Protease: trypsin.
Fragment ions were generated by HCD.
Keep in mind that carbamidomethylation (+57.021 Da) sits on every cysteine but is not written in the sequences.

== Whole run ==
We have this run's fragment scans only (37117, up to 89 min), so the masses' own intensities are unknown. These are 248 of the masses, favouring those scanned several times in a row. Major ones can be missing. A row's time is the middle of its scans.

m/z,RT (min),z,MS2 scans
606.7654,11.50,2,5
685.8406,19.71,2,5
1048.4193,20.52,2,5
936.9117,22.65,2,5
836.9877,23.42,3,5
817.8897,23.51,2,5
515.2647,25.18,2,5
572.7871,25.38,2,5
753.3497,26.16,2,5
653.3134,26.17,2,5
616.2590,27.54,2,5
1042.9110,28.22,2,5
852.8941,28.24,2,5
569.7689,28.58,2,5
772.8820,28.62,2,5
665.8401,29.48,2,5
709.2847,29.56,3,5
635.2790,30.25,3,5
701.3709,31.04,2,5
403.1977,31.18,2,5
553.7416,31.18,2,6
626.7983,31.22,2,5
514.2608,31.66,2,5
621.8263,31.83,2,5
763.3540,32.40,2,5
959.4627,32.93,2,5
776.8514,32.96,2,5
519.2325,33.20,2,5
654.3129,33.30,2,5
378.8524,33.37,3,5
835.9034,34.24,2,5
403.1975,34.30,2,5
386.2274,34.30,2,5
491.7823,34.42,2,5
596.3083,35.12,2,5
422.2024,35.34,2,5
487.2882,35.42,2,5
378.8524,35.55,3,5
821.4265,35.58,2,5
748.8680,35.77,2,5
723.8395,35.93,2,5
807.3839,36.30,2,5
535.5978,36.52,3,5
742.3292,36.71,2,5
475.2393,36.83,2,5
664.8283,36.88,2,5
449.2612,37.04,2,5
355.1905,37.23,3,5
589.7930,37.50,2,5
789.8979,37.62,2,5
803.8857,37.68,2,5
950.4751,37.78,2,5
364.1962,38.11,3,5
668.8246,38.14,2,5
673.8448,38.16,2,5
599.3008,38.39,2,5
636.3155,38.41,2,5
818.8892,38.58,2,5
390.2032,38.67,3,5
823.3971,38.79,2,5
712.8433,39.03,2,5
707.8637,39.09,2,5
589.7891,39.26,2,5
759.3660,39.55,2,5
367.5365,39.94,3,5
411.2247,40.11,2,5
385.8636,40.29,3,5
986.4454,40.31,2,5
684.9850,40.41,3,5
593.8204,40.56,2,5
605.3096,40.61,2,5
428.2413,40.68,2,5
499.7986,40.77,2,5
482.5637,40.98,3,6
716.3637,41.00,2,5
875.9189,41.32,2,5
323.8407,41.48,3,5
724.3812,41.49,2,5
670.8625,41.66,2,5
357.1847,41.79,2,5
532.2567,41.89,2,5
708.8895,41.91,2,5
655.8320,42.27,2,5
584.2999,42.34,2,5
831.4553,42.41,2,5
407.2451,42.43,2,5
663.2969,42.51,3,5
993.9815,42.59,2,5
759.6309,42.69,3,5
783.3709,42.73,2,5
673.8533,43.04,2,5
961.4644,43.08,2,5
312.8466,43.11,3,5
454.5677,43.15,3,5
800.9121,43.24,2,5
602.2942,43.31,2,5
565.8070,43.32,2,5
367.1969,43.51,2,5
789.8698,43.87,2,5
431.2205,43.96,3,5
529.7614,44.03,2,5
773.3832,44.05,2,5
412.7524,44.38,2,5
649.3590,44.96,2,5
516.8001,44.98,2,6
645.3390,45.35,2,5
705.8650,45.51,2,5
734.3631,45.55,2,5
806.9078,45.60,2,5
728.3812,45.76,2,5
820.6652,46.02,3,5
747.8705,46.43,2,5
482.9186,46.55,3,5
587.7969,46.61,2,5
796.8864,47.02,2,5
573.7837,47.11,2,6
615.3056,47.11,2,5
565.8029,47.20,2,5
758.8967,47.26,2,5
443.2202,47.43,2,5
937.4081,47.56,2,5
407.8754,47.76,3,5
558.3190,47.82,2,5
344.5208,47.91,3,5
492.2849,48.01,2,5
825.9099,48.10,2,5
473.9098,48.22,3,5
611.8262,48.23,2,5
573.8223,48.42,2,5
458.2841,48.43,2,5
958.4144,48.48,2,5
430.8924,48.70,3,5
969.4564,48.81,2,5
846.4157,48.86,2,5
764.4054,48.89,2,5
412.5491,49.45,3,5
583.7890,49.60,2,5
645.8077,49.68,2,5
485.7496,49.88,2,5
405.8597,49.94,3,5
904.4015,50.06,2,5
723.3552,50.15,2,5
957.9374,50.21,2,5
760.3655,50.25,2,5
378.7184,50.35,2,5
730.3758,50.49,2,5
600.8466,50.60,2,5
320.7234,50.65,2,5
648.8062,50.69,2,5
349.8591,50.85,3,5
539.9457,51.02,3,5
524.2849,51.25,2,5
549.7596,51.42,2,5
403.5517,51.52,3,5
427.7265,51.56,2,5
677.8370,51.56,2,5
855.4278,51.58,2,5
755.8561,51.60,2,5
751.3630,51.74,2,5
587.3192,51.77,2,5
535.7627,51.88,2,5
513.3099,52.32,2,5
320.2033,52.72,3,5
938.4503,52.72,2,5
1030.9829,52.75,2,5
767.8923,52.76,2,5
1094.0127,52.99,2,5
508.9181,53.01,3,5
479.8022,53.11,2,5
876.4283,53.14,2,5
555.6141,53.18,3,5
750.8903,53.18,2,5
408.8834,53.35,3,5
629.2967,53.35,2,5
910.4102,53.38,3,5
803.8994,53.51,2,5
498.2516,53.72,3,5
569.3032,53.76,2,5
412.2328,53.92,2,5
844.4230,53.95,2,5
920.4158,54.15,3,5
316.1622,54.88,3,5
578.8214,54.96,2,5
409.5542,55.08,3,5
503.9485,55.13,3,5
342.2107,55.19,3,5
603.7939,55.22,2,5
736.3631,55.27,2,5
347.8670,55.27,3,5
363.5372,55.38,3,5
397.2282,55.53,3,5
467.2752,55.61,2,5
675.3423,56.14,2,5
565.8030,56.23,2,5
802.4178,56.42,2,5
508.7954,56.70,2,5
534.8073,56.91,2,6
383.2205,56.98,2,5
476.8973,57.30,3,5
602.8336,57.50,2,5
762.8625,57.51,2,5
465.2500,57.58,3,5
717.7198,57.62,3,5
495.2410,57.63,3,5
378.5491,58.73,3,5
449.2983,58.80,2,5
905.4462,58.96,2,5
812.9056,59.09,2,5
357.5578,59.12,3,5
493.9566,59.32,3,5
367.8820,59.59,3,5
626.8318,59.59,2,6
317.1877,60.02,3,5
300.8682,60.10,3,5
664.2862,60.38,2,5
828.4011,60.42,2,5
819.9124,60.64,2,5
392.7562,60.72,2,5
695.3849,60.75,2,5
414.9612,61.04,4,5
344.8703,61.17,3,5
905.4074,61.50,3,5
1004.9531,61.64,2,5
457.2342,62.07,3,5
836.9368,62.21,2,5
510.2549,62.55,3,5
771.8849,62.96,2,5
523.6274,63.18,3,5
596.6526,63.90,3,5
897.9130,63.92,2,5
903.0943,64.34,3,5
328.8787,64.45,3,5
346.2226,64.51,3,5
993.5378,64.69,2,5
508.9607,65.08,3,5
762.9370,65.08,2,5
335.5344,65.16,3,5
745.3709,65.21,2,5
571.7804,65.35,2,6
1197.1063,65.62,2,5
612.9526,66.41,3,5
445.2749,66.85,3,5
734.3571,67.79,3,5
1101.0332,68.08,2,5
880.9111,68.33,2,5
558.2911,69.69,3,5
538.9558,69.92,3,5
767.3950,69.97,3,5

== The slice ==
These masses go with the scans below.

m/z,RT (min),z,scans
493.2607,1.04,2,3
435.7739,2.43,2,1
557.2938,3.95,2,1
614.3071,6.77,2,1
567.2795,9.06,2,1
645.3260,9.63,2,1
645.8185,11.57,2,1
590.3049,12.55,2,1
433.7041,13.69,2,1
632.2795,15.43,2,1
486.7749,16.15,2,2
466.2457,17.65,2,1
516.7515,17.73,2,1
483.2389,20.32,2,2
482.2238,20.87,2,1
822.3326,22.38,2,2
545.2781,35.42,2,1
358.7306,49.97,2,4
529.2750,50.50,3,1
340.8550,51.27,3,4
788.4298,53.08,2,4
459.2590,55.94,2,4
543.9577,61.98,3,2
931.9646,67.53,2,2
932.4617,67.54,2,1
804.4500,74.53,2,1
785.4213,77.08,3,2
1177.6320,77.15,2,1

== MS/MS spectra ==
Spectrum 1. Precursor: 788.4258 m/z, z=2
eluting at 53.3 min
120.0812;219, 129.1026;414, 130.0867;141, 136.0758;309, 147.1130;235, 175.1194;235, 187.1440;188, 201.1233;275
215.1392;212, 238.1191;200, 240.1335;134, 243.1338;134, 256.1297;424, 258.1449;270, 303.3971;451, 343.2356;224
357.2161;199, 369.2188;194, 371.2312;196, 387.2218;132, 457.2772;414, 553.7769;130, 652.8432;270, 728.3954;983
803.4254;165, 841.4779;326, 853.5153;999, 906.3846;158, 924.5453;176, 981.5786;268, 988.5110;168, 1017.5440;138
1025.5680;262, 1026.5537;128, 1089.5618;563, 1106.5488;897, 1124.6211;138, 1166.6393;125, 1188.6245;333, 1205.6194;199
Ions assigned:
mz,ion
147.1130,y1+
457.2772,y4+
728.3954,y7+
841.4779,y8+
988.5110,y9+
1089.5618,y10+
1188.6245,y11+
387.2218,b4+
129.1026,y1-H2O+
130.0867,y1-NH3+
1025.5680,y10-CH4SO+
256.1297,b3-H2O+
Ranked matches:
#1 ATTIVTM[Oxidation]LPSSPNVK at M+1 - very strong

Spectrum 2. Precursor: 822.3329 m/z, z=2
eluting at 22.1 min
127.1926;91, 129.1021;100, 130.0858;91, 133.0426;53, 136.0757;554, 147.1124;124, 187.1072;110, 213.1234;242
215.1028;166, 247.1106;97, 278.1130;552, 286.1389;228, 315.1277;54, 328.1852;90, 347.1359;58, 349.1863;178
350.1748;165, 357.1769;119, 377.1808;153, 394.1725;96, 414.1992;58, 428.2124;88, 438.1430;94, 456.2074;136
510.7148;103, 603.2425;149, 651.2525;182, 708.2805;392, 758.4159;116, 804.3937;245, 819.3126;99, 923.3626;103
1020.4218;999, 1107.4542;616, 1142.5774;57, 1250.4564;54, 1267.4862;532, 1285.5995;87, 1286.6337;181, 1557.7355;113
Ions assigned:
mz,ion
147.1124,y1+
394.1725,y3+
651.2525,y5+
708.2805,y6+
923.3626,y8+
1020.4218,y9+
510.7148,y9++
1107.4542,y10+
1267.4862,y11+
278.1130,b3+
377.1808,b4+
129.1021,y1-H2O+
130.0858,y1-NH3+
819.3126,y7-NH3+
1250.4564,y11-NH3+
349.1863,a4+
347.1359,internal VCS
133.0426,imm(C(cam))
136.0757,imm(Y)
Ranked matches:
#1 GGYVCSPSQGPCCSK - very strong

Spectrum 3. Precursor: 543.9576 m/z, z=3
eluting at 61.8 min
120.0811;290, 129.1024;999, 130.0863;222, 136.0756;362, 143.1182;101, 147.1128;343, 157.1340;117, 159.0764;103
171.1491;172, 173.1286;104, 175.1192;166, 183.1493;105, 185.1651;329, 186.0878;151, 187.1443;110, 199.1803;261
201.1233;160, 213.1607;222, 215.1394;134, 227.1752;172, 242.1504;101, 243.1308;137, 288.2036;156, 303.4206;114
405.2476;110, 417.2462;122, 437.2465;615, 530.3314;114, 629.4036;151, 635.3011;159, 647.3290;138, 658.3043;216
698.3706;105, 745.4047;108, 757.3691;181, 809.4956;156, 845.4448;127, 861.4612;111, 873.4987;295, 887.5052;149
Ions assigned:
mz,ion
147.1128,y1+
417.2462,y4+
530.3314,y5+
629.4036,y6+
873.4987,y8+
437.2465,y8++
658.3043,b6+
757.3691,b7+
129.1024,y1-H2O+
130.0863,y1-NH3+
405.2476,y8-CH4SO++
Ranked matches:
#1 VKDADEVPM[Oxidation]VLVGNK - strong

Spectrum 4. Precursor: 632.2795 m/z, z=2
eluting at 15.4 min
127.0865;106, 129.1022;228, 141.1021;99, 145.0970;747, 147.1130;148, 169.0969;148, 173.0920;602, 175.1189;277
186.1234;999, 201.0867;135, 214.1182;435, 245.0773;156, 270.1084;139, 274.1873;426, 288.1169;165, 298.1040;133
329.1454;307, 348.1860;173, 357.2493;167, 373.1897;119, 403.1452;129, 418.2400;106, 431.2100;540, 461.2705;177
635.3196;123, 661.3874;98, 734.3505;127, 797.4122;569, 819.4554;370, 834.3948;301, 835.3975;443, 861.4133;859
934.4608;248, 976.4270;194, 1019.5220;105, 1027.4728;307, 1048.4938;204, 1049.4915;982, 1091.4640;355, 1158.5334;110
Ions assigned:
mz,ion
175.1189,y1+
635.3196,y5+
861.4133,y7+
431.2100,y7++
1091.4640,y9+
173.0920,b2+
288.1169,b3+
403.1452,b4+
797.4122,y7-CH4SO+
1027.4728,y9-CH4SO+
270.1084,b3-H2O+
145.0970,a2+
Ranked matches:
#1 TADDPEEM[Oxidation]IAR - very strong

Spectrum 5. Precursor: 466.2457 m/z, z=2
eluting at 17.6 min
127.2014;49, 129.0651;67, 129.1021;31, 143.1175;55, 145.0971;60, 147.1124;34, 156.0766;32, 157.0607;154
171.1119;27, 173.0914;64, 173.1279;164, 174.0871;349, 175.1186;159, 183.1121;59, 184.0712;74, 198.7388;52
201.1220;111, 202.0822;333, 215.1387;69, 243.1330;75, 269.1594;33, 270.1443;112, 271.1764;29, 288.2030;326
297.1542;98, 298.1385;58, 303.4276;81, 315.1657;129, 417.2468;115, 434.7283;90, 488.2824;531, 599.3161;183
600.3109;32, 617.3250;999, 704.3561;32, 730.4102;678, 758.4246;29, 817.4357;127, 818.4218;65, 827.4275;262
Ions assigned:
mz,ion
175.1186,y1+
288.2030,y2+
417.2468,y3+
488.2824,y4+
617.3250,y5+
730.4102,y6+
817.4357,y7+
202.0822,b2+
315.1657,b3+
271.1764,y2-NH3+
599.3161,y5-H2O+
184.0712,b2-H2O+
297.1542,b3-H2O+
298.1385,b3-NH3+
174.0871,a2+
173.1279,internal SL-CO
183.1121,internal SL-H2O
201.1220,internal SL
215.1387,internal LE-CO
243.1330,internal LE
Ranked matches:
#1 NSLEAELR - very strong

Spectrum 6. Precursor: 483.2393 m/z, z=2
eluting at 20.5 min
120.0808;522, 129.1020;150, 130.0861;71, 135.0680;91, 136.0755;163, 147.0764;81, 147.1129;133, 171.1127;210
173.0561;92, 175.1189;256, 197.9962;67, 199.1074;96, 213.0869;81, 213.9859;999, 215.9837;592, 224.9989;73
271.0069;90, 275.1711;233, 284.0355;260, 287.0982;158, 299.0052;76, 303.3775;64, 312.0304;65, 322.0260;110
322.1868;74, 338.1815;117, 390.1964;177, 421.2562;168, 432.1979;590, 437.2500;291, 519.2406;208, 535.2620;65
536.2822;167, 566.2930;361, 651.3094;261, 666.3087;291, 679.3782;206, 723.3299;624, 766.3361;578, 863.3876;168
Ions assigned:
mz,ion
175.1189,y1+
338.1815,y2+
437.2500,y3+
566.2930,y4+
679.3782,y5+
173.0561,b2+
287.0982,b3+
136.0755,imm(Y)
Ranked matches:
#1 DGNLEVYR - very strong
Likely co-fragmented peptide: TPDDDVFR (2+), giving b2+ 199.1074, y2+ 322.1868, y3+ 421.2562, y4+ 536.2822, y5+ 651.3094, y6+ 766.3361, y7+ 863.3876

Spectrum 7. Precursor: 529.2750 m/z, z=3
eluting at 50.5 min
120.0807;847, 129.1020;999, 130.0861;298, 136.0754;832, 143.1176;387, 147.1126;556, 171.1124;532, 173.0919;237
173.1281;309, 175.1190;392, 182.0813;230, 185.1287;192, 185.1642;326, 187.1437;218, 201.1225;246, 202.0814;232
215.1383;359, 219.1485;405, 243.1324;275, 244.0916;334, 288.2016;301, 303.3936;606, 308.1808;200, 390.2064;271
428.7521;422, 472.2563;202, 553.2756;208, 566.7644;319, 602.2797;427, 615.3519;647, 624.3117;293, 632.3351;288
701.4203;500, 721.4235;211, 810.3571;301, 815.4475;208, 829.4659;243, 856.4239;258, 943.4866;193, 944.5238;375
Ions assigned:
mz,ion
175.1190,y1+
390.2064,y4+
615.3519,y6+
308.1808,y6++
566.7644,y11++
602.2797,y12++
171.1124,b2+
143.1176,a2+
Ranked matches:
#1 VAIVATGEDDPKGTGR - strong

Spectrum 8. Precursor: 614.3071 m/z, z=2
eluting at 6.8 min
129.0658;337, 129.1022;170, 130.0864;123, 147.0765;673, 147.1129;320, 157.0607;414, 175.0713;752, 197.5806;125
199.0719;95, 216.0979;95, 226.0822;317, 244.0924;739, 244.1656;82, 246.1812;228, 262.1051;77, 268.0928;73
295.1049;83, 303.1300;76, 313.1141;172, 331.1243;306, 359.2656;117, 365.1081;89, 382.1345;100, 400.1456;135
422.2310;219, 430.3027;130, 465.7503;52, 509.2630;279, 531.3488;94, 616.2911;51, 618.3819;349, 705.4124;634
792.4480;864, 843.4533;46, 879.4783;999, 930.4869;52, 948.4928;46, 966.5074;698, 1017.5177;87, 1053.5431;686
Ions assigned:
mz,ion
147.1129,y1+
618.3819,y6+
705.4124,y7+
792.4480,y8+
879.4783,y9+
966.5074,y10+
1053.5431,y11+
175.0713,b2+
262.1051,b3+
129.1022,y1-H2O+
130.0864,y1-NH3+
948.4928,y10-H2O+
157.0607,b2-H2O+
244.0924,b3-H2O+
331.1243,b4-H2O+
147.0765,a2+
Ranked matches:
#1 SSSSSSSGSAKKK - strong

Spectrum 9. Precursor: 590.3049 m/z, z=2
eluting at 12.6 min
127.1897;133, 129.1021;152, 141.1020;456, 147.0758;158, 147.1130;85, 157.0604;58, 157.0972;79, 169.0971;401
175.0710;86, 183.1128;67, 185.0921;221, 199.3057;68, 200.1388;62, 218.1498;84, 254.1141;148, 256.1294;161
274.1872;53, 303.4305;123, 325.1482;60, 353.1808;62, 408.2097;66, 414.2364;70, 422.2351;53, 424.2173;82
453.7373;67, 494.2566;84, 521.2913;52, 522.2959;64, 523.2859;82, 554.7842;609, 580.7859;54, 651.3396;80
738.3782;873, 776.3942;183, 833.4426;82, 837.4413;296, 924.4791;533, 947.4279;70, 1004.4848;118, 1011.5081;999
Ions assigned:
mz,ion
147.1130,y1+
218.1498,y2+
422.2351,y4+
523.2859,y5+
651.3396,y6+
738.3782,y7+
837.4413,y8+
924.4791,y9+
1011.5081,y10+
554.7842,y11++
169.0971,b2+
256.1294,b3+
129.1021,y1-H2O+
200.1388,y2-H2O+
453.7373,y9-H2O++
325.1482,b4-H2O+
424.2173,b5-H2O+
141.1020,a2+
147.0758,internal SS-CO
157.0604,internal SS-H2O
157.0972,internal PS-CO
175.0710,internal SS
185.0921,internal PS
Ranked matches:
#1 APSSVSQTGFAK - very strong

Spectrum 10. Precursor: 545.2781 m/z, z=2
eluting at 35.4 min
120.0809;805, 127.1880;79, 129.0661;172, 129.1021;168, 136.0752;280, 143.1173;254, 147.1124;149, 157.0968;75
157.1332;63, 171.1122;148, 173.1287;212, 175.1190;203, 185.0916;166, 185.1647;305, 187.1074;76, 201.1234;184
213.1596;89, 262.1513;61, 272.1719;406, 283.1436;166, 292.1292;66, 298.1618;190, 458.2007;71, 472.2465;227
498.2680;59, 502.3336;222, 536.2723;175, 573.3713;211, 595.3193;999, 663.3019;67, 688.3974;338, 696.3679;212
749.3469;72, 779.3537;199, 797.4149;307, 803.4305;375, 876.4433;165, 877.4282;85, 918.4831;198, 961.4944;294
Ions assigned:
mz,ion
175.1190,y1+
502.3336,y4+
573.3713,y5+
688.3974,y6+
803.4305,y7+
961.4944,y9+
129.0661,b2+
472.2465,y9-H2O++
536.2723,parent-H2O++
Ranked matches:
#1 GAGTDDATLIR - very strong

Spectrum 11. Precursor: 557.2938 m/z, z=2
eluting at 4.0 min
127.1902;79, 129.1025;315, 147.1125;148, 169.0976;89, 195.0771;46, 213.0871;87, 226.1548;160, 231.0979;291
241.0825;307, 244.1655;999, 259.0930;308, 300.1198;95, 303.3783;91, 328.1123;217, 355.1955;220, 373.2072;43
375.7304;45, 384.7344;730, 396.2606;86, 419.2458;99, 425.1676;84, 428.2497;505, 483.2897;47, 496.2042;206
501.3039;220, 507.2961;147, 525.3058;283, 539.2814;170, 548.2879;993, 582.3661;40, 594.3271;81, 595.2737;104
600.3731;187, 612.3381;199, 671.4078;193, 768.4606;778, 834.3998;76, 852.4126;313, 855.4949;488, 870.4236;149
Ions assigned:
mz,ion
147.1125,y1+
244.1655,y2+
373.2072,y3+
501.3039,y4+
600.3731,y5+
671.4078,y6+
768.4606,y7+
384.7344,y7++
855.4949,y8+
428.2497,y8++
259.0930,b2+
870.4236,b8+
129.1025,y1-H2O+
226.1548,y2-H2O+
355.1955,y3-H2O+
483.2897,y4-H2O+
582.3661,y5-H2O+
375.7304,y7-H2O++
419.2458,y8-H2O++
241.0825,b2-H2O+
328.1123,b3-H2O+
425.1676,b4-H2O+
496.2042,b5-H2O+
595.2737,b6-H2O+
852.4126,b8-H2O+
231.0979,a2+
548.2879,parent-H2O++
169.0976,internal PA
396.2606,internal PAVK
525.3058,internal PAVKE
Ranked matches:
#1 EESPAVKEPK - very strong

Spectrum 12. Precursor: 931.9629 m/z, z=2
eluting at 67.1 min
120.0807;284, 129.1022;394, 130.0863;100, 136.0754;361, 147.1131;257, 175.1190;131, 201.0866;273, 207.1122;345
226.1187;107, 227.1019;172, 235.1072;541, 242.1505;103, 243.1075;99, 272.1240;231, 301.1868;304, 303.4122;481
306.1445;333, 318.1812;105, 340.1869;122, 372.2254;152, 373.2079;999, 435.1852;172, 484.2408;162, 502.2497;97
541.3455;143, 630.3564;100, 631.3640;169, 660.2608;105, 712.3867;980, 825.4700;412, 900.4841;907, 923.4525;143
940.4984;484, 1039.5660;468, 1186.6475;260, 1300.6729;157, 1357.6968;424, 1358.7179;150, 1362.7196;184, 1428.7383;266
Ions assigned:
mz,ion
147.1131,y1+
373.2079,y3+
502.2497,y4+
712.3867,y6+
825.4700,y7+
940.4984,y8+
1039.5660,y9+
1300.6729,y11+
1357.6968,y12+
1428.7383,y13+
235.1072,b2+
306.1445,b3+
435.1852,b4+
129.1022,y1-H2O+
130.0863,y1-NH3+
484.2408,y4-H2O+
660.2608,b7-NH3+
207.1122,a2+
923.4525,parent-NH3++
201.0866,internal AE
227.1019,internal EP
243.1075,internal AGN
272.1240,internal AEA
340.1869,internal PLE
120.0807,imm(F)
136.0754,imm(Y)
Ranked matches:
#1 AYAEAGNFVDLPLEPEK - very strong

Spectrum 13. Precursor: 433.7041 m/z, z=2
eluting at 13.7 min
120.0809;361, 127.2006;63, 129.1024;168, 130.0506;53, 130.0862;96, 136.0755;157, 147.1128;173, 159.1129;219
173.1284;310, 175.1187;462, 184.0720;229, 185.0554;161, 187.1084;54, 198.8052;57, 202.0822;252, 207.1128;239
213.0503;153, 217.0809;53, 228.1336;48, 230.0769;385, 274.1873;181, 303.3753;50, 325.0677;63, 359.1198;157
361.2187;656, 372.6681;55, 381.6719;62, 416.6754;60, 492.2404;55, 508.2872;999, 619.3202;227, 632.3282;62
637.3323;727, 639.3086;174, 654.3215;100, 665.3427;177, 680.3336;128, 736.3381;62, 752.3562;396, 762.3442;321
Ions assigned:
mz,ion
175.1187,y1+
274.1873,y2+
361.2187,y3+
508.2872,y4+
637.3323,y5+
752.3562,y6+
230.0769,b2+
359.1198,b3+
619.3202,y5-H2O+
213.0503,b2-NH3+
202.0822,a2+
159.1129,internal SV-CO
187.1084,internal SV
120.0809,imm(F)
Ranked matches:
#1 NDEFSVR - very strong

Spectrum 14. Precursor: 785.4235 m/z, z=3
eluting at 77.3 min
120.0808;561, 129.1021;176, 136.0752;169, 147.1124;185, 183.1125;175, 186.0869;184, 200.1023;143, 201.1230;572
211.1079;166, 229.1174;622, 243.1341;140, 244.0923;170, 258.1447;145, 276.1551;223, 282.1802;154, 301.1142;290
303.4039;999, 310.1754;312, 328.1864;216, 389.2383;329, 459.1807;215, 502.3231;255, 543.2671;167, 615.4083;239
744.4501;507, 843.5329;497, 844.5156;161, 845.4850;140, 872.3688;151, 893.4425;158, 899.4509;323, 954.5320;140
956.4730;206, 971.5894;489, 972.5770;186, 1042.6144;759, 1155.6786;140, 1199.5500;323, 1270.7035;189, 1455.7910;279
Ions assigned:
mz,ion
147.1124,y1+
276.1551,y2+
389.2383,y3+
502.3231,y4+
615.4083,y5+
744.4501,y6+
971.5894,y8+
1042.6144,y9+
1155.6786,y10+
1270.7035,y11+
1455.7910,y13+
229.1174,b2+
328.1864,b3+
543.2671,b6+
899.4509,b9+
956.4730,b10+
1199.5500,b12+
129.1021,y1-H2O+
258.1447,y2-H2O+
211.1079,b2-H2O+
310.1754,b3-H2O+
201.1230,a2+
186.0869,internal GQ
200.1023,internal AQ
243.1341,internal EL
244.0923,internal QD
301.1142,internal GQD
Ranked matches:
#1 EVVAGSQDIGQDLAQVELLIEK - very strong

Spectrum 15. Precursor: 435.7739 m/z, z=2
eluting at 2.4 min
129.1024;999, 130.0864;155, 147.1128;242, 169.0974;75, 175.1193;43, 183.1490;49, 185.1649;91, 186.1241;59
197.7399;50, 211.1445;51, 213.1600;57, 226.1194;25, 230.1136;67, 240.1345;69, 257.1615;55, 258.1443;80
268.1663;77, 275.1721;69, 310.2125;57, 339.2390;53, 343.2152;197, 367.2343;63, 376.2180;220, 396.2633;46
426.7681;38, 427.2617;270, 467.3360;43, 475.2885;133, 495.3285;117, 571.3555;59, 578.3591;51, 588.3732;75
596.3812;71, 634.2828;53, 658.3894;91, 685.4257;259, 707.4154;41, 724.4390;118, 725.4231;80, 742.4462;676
Ions assigned:
mz,ion
147.1128,y1+
275.1721,y2+
376.2180,y3+
475.2885,y4+
588.3732,y5+
685.4257,y6+
343.2152,y6++
742.4462,y7+
186.1241,b2+
396.2633,b4+
495.3285,b5+
596.3812,b6+
724.4390,b7+
129.1024,y1-H2O+
130.0864,y1-NH3+
257.1615,y2-H2O+
258.1443,y2-NH3+
725.4231,y7-NH3+
169.0974,b2-NH3+
578.3591,b6-H2O+
707.4154,b7-NH3+
467.3360,a5+
426.7681,parent-H2O++
427.2617,parent-NH3++
183.1490,internal PL-CO
185.1649,internal LV-CO
211.1445,internal PL
213.1600,internal LV
230.1136,internal TQ
268.1663,internal GPL
310.2125,internal PLV
367.2343,internal GPLV
Ranked matches:
#1 KGPLVTQK - very strong

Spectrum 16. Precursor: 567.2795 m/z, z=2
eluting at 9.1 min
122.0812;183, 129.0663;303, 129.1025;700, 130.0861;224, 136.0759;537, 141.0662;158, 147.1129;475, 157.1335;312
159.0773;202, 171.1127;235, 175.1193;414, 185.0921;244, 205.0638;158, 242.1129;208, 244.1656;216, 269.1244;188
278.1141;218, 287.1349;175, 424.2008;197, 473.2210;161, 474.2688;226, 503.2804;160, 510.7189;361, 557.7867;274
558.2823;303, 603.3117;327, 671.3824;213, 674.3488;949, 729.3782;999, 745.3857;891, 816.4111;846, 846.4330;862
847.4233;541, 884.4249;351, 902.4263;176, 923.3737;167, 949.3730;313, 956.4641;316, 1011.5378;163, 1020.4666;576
Ions assigned:
mz,ion
147.1129,y1+
503.2804,y4+
729.3782,y6+
816.4111,y7+
1020.4666,y9+
171.1127,b2+
129.1025,y1-H2O+
130.0861,y1-NH3+
473.2210,y8-H2O++
956.4641,y9-CH4SO+
Ranked matches:
#1 IGM[Oxidation]SPEEQVK - very strong

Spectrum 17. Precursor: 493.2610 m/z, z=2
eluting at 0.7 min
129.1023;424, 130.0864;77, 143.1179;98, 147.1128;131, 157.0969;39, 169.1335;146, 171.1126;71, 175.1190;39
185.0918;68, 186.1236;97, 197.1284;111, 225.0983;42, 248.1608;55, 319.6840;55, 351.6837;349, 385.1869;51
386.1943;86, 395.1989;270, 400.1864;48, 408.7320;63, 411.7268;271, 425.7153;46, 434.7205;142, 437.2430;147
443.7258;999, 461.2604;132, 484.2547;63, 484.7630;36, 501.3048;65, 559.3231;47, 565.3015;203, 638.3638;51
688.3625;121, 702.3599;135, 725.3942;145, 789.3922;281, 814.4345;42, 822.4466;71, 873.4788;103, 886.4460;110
Ions assigned:
mz,ion
147.1128,y1+
248.1608,y2+
395.1989,y3+
565.3015,y5+
702.3599,y6+
351.6837,y6++
789.3922,y7+
886.4460,y8+
443.7258,y8++
197.1284,b2+
129.1023,y1-H2O+
130.0864,y1-NH3+
501.3048,y5-CH4SO+
638.3638,y6-CH4SO+
319.6840,y6-CH4SO++
725.3942,y7-CH4SO+
386.1943,y7-H2O++
822.4466,y8-CH4SO+
411.7268,y8-CH4SO++
434.7205,y8-H2O++
169.1335,a2+
461.2604,parent-CH4SO++
484.2547,parent-H2O++
143.1179,internal AV-CO
157.0969,internal PS-CO
171.1126,internal AV
185.0918,internal PS
225.0983,internal SH
Ranked matches:
#1 VPSHAVM[Oxidation]TK - very strong

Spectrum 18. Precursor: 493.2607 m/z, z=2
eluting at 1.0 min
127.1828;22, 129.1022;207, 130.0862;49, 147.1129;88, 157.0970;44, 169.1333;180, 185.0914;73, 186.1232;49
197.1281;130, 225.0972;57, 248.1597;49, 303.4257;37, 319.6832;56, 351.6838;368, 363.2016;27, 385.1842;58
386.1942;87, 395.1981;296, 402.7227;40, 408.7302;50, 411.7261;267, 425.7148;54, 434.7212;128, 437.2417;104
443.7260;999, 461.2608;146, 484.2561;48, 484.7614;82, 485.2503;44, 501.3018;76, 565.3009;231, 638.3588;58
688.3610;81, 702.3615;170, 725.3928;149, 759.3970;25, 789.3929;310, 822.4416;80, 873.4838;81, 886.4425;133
The same precursor as scan 17 and at about the same time. The peaks in common include scan 17's y2+, y3+, y5+, y6+, y6++, y7+, y8+ and y8++.
Ions assigned:
mz,ion
147.1129,y1+
248.1597,y2+
395.1981,y3+
565.3009,y5+
702.3615,y6+
351.6838,y6++
789.3929,y7+
886.4425,y8+
443.7260,y8++
197.1281,b2+
129.1022,y1-H2O+
130.0862,y1-NH3+
501.3018,y5-CH4SO+
638.3588,y6-CH4SO+
319.6832,y6-CH4SO++
725.3928,y7-CH4SO+
386.1942,y7-H2O++
822.4416,y8-CH4SO+
411.7261,y8-CH4SO++
434.7212,y8-H2O++
169.1333,a2+
461.2608,parent-CH4SO++
484.2561,parent-H2O++
157.0970,internal PS-CO
185.0914,internal PS
225.0972,internal SH
Ranked matches:
#1 VPSHAVM[Oxidation]TK - very strong

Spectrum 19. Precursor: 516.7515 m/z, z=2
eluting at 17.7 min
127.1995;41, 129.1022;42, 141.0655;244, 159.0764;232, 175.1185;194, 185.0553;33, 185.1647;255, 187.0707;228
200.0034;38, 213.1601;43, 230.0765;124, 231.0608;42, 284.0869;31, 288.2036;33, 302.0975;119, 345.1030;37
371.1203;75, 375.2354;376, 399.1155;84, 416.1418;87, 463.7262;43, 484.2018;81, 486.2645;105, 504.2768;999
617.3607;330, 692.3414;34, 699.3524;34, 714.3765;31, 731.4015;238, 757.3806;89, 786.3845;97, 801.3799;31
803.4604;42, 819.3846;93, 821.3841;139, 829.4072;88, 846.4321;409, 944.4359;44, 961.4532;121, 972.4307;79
Ions assigned:
mz,ion
175.1185,y1+
288.2036,y2+
375.2354,y3+
504.2768,y4+
617.3607,y5+
731.4015,y6+
846.4321,y7+
961.4532,y8+
187.0707,b2+
302.0975,b3+
416.1418,b4+
486.2645,y4-H2O+
714.3765,y6-NH3+
829.4072,y7-NH3+
944.4359,y8-NH3+
284.0869,b3-H2O+
399.1155,b4-NH3+
159.0764,a2+
230.0765,internal DN
231.0608,internal DD
345.1030,internal DDN
Ranked matches:
#1 ADDNIESIR - weak
#2 ADDNIESLR - weak
These differ only by I and L, which have the same mass.

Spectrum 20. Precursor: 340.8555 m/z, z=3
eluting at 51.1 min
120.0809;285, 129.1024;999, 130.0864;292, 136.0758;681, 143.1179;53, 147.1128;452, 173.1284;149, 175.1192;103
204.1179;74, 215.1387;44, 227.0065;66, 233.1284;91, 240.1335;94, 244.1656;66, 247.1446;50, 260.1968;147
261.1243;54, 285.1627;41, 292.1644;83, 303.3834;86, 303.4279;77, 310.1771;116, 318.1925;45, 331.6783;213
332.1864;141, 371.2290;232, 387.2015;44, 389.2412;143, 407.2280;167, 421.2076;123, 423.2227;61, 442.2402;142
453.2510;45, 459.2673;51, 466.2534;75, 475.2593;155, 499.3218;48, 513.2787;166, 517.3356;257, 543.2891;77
Ions assigned:
mz,ion
147.1128,y1+
310.1771,y2+
407.2280,y3+
204.1179,y3++
475.2593,y8++
513.2787,b5+
129.1024,y1-H2O+
130.0864,y1-NH3+
292.1644,y2-H2O+
466.2534,y8-H2O++
442.2402,internal GRLD
136.0758,imm(Y)
Ranked matches:
#1 AGRLDTPYK - very strong

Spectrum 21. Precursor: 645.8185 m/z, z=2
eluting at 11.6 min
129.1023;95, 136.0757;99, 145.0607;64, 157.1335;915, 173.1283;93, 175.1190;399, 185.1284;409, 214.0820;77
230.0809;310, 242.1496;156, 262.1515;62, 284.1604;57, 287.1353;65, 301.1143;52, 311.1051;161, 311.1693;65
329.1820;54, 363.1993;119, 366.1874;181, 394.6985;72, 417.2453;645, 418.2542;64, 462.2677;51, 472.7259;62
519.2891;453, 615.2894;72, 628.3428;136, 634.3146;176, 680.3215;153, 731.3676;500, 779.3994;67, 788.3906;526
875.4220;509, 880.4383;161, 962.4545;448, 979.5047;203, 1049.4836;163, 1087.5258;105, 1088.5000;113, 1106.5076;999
Ions assigned:
mz,ion
175.1190,y1+
262.1515,y2+
363.1993,y3+
462.2677,y4+
519.2891,y5+
634.3146,y6+
731.3676,y7+
366.1874,y7++
788.3906,y8+
394.6985,y8++
875.4220,y9+
962.4545,y10+
1049.4836,y11+
1106.5076,y12+
185.1284,b2+
242.1496,b3+
329.1820,b4+
472.7259,y10-H2O++
1088.5000,y12-H2O+
311.1693,b4-H2O+
157.1335,a2+
145.0607,internal GS
Ranked matches:
#1 AIGSSSGPN[Deamidated]GVTSR - very strong

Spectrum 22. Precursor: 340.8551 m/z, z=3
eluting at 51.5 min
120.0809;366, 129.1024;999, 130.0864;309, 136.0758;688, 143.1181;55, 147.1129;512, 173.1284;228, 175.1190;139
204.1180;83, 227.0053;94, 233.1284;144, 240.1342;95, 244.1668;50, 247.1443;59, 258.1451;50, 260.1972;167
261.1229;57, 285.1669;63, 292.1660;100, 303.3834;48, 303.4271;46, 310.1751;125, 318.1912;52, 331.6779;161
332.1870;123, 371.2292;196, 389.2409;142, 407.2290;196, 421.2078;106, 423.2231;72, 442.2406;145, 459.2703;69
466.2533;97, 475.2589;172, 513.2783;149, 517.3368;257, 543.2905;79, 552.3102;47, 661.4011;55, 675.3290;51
Same precursor as scan 20 and at about the same time. Shared peaks include that scan's b5+, y1+, y2+, y3+, y3++ and y8++.
Ions assigned:
mz,ion
147.1129,y1+
310.1751,y2+
407.2290,y3+
204.1180,y3++
475.2589,y8++
285.1669,b3+
513.2783,b5+
129.1024,y1-H2O+
130.0864,y1-NH3+
292.1660,y2-H2O+
466.2533,y8-H2O++
442.2406,internal GRLD
136.0758,imm(Y)
Ranked matches:
#1 AGRLDTPYK - very strong

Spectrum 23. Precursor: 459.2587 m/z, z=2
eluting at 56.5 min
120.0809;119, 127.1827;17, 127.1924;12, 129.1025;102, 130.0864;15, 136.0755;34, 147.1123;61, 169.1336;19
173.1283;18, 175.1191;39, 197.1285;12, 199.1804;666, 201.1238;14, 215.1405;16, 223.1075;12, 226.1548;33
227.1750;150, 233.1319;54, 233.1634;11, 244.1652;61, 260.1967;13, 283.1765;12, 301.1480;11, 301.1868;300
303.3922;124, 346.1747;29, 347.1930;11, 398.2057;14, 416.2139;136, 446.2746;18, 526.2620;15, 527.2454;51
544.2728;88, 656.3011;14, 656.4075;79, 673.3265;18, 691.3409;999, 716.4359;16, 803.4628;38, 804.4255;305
Ions assigned:
mz,ion
147.1123,y1+
244.1652,y2+
301.1868,y3+
416.2139,y4+
544.2728,y5+
691.3409,y6+
346.1747,y6++
804.4255,y7+
227.1750,b2+
129.1025,y1-H2O+
130.0864,y1-NH3+
226.1548,y2-H2O+
283.1765,y3-H2O+
398.2057,y4-H2O+
526.2620,y5-H2O+
527.2454,y5-NH3+
673.3265,y6-H2O+
199.1804,a2+
120.0809,imm(F)
Ranked matches:
#1 LLFQDGPK - very strong

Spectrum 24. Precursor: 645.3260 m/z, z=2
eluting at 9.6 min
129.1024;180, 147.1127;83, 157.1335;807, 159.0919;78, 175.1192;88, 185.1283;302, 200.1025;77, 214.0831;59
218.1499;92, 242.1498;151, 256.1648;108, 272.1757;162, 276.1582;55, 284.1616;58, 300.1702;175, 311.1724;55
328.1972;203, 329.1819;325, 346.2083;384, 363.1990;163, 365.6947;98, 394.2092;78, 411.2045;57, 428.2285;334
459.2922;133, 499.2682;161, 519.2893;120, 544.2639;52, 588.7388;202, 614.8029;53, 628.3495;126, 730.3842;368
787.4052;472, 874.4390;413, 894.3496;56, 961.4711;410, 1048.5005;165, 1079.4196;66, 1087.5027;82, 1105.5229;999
Compared with scan 21, this peptide measures about 0.98 Da lighter. Shared peaks include that scan's b2+, b3+, b4+, y1+, y3+ and y5+. Moved by the same mass, divided by the ion's charge: that scan's y7+ to 730.3842, y7++ to 365.6947, y8+ to 787.4052, y8++ to 394.2092, y9+ to 874.4390.
Ions assigned:
mz,ion
175.1192,y1+
363.1990,y3+
519.2893,y5+
730.3842,y7+
365.6947,y7++
787.4052,y8+
394.2092,y8++
874.4390,y9+
961.4711,y10+
1048.5005,y11+
1105.5229,y12+
185.1283,b2+
242.1498,b3+
329.1819,b4+
1087.5027,y12-H2O+
544.2639,y12-H2O++
311.1724,b4-H2O+
157.1335,a2+
Ranked matches:
#1 AIGSSSGPNGVTSR - very strong

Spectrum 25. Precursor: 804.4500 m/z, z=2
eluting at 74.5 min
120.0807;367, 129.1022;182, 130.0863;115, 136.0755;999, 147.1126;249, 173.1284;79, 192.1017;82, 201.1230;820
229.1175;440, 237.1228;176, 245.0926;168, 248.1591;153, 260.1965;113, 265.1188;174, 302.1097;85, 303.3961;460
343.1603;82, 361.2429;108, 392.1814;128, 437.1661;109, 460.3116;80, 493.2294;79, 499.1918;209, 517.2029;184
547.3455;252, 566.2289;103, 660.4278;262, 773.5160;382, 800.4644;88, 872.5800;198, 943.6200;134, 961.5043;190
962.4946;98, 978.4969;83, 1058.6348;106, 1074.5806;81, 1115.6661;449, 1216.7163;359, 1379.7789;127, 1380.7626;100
Ions assigned:
mz,ion
147.1126,y1+
248.1591,y2+
361.2429,y3+
460.3116,y4+
547.3455,y5+
660.4278,y6+
773.5160,y7+
872.5800,y8+
943.6200,y9+
1058.6348,y10+
1115.6661,y11+
1216.7163,y12+
1379.7789,y13+
229.1175,b2+
392.1814,b3+
493.2294,b4+
129.1022,y1-H2O+
130.0863,y1-NH3+
201.1230,a2+
237.1228,internal YT-CO
265.1188,internal YT
343.1603,internal GDAV
437.1661,internal YTGD
136.0755,imm(Y)
Ranked matches:
#1 DIYTGDAVIISVITK - very strong

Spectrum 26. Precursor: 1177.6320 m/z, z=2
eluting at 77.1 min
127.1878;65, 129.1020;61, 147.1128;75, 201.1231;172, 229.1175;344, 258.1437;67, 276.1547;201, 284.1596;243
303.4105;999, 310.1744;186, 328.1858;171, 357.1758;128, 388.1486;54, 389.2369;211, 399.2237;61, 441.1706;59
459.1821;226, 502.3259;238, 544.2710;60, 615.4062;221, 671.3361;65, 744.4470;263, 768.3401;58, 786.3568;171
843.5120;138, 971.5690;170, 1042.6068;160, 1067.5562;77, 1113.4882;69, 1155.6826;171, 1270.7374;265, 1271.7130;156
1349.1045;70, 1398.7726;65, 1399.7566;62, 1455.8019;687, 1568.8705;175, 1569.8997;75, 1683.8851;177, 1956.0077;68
The same neutral mass as scan 14, at another charge and at about the same time. Recurring here: that scan's y3+, y4+, y5+, y6+, y8+, y9+, y10+ and y13+.
Ions assigned:
mz,ion
147.1128,y1+
276.1547,y2+
389.2369,y3+
502.3259,y4+
615.4062,y5+
744.4470,y6+
843.5120,y7+
971.5690,y8+
1042.6068,y9+
1155.6826,y10+
1270.7374,y11+
1398.7726,y12+
1455.8019,y13+
1568.8705,y14+
1683.8851,y15+
1956.0077,y18+
229.1175,b2+
328.1858,b3+
399.2237,b4+
671.3361,b7+
786.3568,b8+
129.1020,y1-H2O+
258.1437,y2-H2O+
310.1744,b3-H2O+
768.3401,b8-H2O+
201.1231,a2+
357.1758,internal QDI
Ranked matches:
#1 EVVAGSQDIGQDLAQVELLIEK - very strong

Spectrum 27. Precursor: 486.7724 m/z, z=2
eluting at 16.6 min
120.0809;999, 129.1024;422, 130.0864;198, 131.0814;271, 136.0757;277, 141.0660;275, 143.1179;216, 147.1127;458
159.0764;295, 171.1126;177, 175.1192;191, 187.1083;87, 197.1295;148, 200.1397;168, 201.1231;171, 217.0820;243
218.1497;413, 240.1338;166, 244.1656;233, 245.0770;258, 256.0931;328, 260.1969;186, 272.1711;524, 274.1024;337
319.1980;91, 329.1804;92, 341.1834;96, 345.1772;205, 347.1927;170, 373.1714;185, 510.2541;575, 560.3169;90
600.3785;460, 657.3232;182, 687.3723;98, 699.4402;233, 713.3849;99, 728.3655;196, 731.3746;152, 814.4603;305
Ions assigned:
mz,ion
147.1127,y1+
319.1980,y3+
699.4402,y7+
814.4603,y8+
159.0764,b2+
274.1024,b3+
373.1714,b4+
129.1024,y1-H2O+
130.0864,y1-NH3+
141.0660,b2-H2O+
256.0931,b3-H2O+
131.0814,a2+
345.1772,a4+
240.1338,internal PAA
341.1834,internal PAAT
Ranked matches:
#1 GTDVIPAATK - very strong

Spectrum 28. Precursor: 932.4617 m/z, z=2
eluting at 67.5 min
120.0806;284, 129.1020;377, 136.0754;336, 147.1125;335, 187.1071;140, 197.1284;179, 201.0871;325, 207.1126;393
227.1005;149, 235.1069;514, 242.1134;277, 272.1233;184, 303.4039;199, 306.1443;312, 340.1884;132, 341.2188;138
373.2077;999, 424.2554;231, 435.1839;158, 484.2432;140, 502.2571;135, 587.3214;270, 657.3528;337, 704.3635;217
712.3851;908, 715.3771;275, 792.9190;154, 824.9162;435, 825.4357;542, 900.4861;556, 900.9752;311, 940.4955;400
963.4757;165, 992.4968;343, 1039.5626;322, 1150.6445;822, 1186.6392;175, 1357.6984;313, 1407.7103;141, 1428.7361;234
Ions assigned:
mz,ion
147.1125,y1+
373.2077,y3+
712.3851,y6+
940.4955,y8+
1039.5626,y9+
1186.6392,y10+
1357.6984,y12+
1428.7361,y13+
235.1069,b2+
306.1443,b3+
435.1839,b4+
129.1020,y1-H2O+
484.2432,y4-H2O+
207.1126,a2+
201.0871,internal AE
227.1005,internal EP
272.1233,internal AEA
340.1884,internal PLE
120.0806,imm(F)
136.0754,imm(Y)
Ranked matches:
#1 AYAEAGNFVDLPLEPEK at M+1 - very strong

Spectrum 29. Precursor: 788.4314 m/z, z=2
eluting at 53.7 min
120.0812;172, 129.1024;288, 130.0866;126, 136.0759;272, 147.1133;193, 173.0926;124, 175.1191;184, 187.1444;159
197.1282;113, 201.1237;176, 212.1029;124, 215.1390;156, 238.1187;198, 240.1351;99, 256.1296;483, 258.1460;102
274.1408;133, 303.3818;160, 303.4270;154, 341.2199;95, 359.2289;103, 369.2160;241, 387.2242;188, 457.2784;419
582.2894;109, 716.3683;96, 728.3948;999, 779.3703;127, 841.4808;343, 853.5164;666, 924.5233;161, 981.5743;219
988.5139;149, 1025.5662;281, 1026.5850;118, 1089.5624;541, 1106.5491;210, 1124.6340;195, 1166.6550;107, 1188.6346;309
Ions assigned:
mz,ion
147.1133,y1+
457.2784,y4+
728.3948,y7+
841.4808,y8+
988.5139,y9+
1089.5624,y10+
1188.6346,y11+
173.0926,b2+
274.1408,b3+
387.2242,b4+
129.1024,y1-H2O+
130.0866,y1-NH3+
924.5233,y9-CH4SO+
1025.5662,y10-CH4SO+
1124.6340,y11-CH4SO+
256.1296,b3-H2O+
369.2160,b4-H2O+
716.3683,b7-H2O+
359.2289,a4+
187.1444,internal TI-CO
197.1282,internal TI-H2O
201.1237,internal VT
212.1029,internal PN
215.1390,internal TI
582.2894,internal PSSPNV
Ranked matches:
#1 ATTIVTM[Oxidation]LPSSPNVK at M+1 - very strong

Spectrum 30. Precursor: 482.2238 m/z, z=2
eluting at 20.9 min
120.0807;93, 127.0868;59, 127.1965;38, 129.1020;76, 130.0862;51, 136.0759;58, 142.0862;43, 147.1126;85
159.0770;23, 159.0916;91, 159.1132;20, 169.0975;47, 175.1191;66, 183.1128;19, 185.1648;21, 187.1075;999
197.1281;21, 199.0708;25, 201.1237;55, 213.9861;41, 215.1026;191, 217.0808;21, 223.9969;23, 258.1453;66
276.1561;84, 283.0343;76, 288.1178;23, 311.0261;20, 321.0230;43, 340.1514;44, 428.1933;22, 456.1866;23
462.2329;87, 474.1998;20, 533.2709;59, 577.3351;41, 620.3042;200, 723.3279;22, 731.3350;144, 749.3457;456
Ions assigned:
mz,ion
147.1126,y1+
276.1561,y2+
462.2329,y3+
533.2709,y4+
620.3042,y5+
749.3457,y6+
215.1026,b2+
129.1020,y1-H2O+
130.0862,y1-NH3+
258.1453,y2-H2O+
731.3350,y6-H2O+
187.1075,a2+
159.0770,internal SA
199.0708,internal ES-H2O
217.0808,internal ES
288.1178,internal ESA
474.1998,internal ESAW
159.0916,imm(W)
Ranked matches:
#1 DVESAWEK - very strong

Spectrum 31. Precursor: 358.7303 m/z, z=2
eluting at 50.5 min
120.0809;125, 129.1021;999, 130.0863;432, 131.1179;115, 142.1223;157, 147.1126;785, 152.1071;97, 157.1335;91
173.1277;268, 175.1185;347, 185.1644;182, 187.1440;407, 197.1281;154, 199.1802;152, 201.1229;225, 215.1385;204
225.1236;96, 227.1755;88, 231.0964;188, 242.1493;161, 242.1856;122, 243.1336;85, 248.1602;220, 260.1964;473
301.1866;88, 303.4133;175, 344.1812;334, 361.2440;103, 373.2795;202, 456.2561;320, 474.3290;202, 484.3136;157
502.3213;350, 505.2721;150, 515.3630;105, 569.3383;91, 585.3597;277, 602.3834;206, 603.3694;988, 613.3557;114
Ions assigned: nothing assigned
Ranked matches: unidentified

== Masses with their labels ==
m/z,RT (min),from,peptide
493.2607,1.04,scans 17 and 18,VPSHAVM[Oxidation]TK
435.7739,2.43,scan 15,KGPLVTQK
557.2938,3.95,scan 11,EESPAVKEPK
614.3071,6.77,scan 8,SSSSSSSGSAKKK
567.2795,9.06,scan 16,IGM[Oxidation]SPEEQVK
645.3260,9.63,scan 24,AIGSSSGPNGVTSR
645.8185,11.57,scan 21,AIGSSSGPN[Deamidated]GVTSR
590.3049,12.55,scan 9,APSSVSQTGFAK
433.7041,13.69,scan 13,NDEFSVR
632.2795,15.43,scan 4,TADDPEEM[Oxidation]IAR
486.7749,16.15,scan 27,GTDVIPAATK
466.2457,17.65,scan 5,NSLEAELR
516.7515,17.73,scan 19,ADDNIESIR (I or L uncertain)
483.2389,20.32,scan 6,DGNLEVYR
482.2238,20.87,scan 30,DVESAWEK
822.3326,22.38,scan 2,GGYVCSPSQGPCCSK
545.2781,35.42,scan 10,GAGTDDATLIR
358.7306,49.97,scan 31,unlabelled
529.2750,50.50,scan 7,VAIVATGEDDPKGTGR
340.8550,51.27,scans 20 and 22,AGRLDTPYK
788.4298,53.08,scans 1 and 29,ATTIVTM[Oxidation]LPSSPNVK at M+1
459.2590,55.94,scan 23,LLFQDGPK
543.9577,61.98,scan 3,VKDADEVPM[Oxidation]VLVGNK
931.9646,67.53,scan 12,AYAEAGNFVDLPLEPEK
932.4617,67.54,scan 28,AYAEAGNFVDLPLEPEK at M+1
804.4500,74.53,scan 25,DIYTGDAVIISVITK
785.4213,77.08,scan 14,EVVAGSQDIGQDLAQVELLIEK
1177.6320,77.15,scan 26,EVVAGSQDIGQDLAQVELLIEK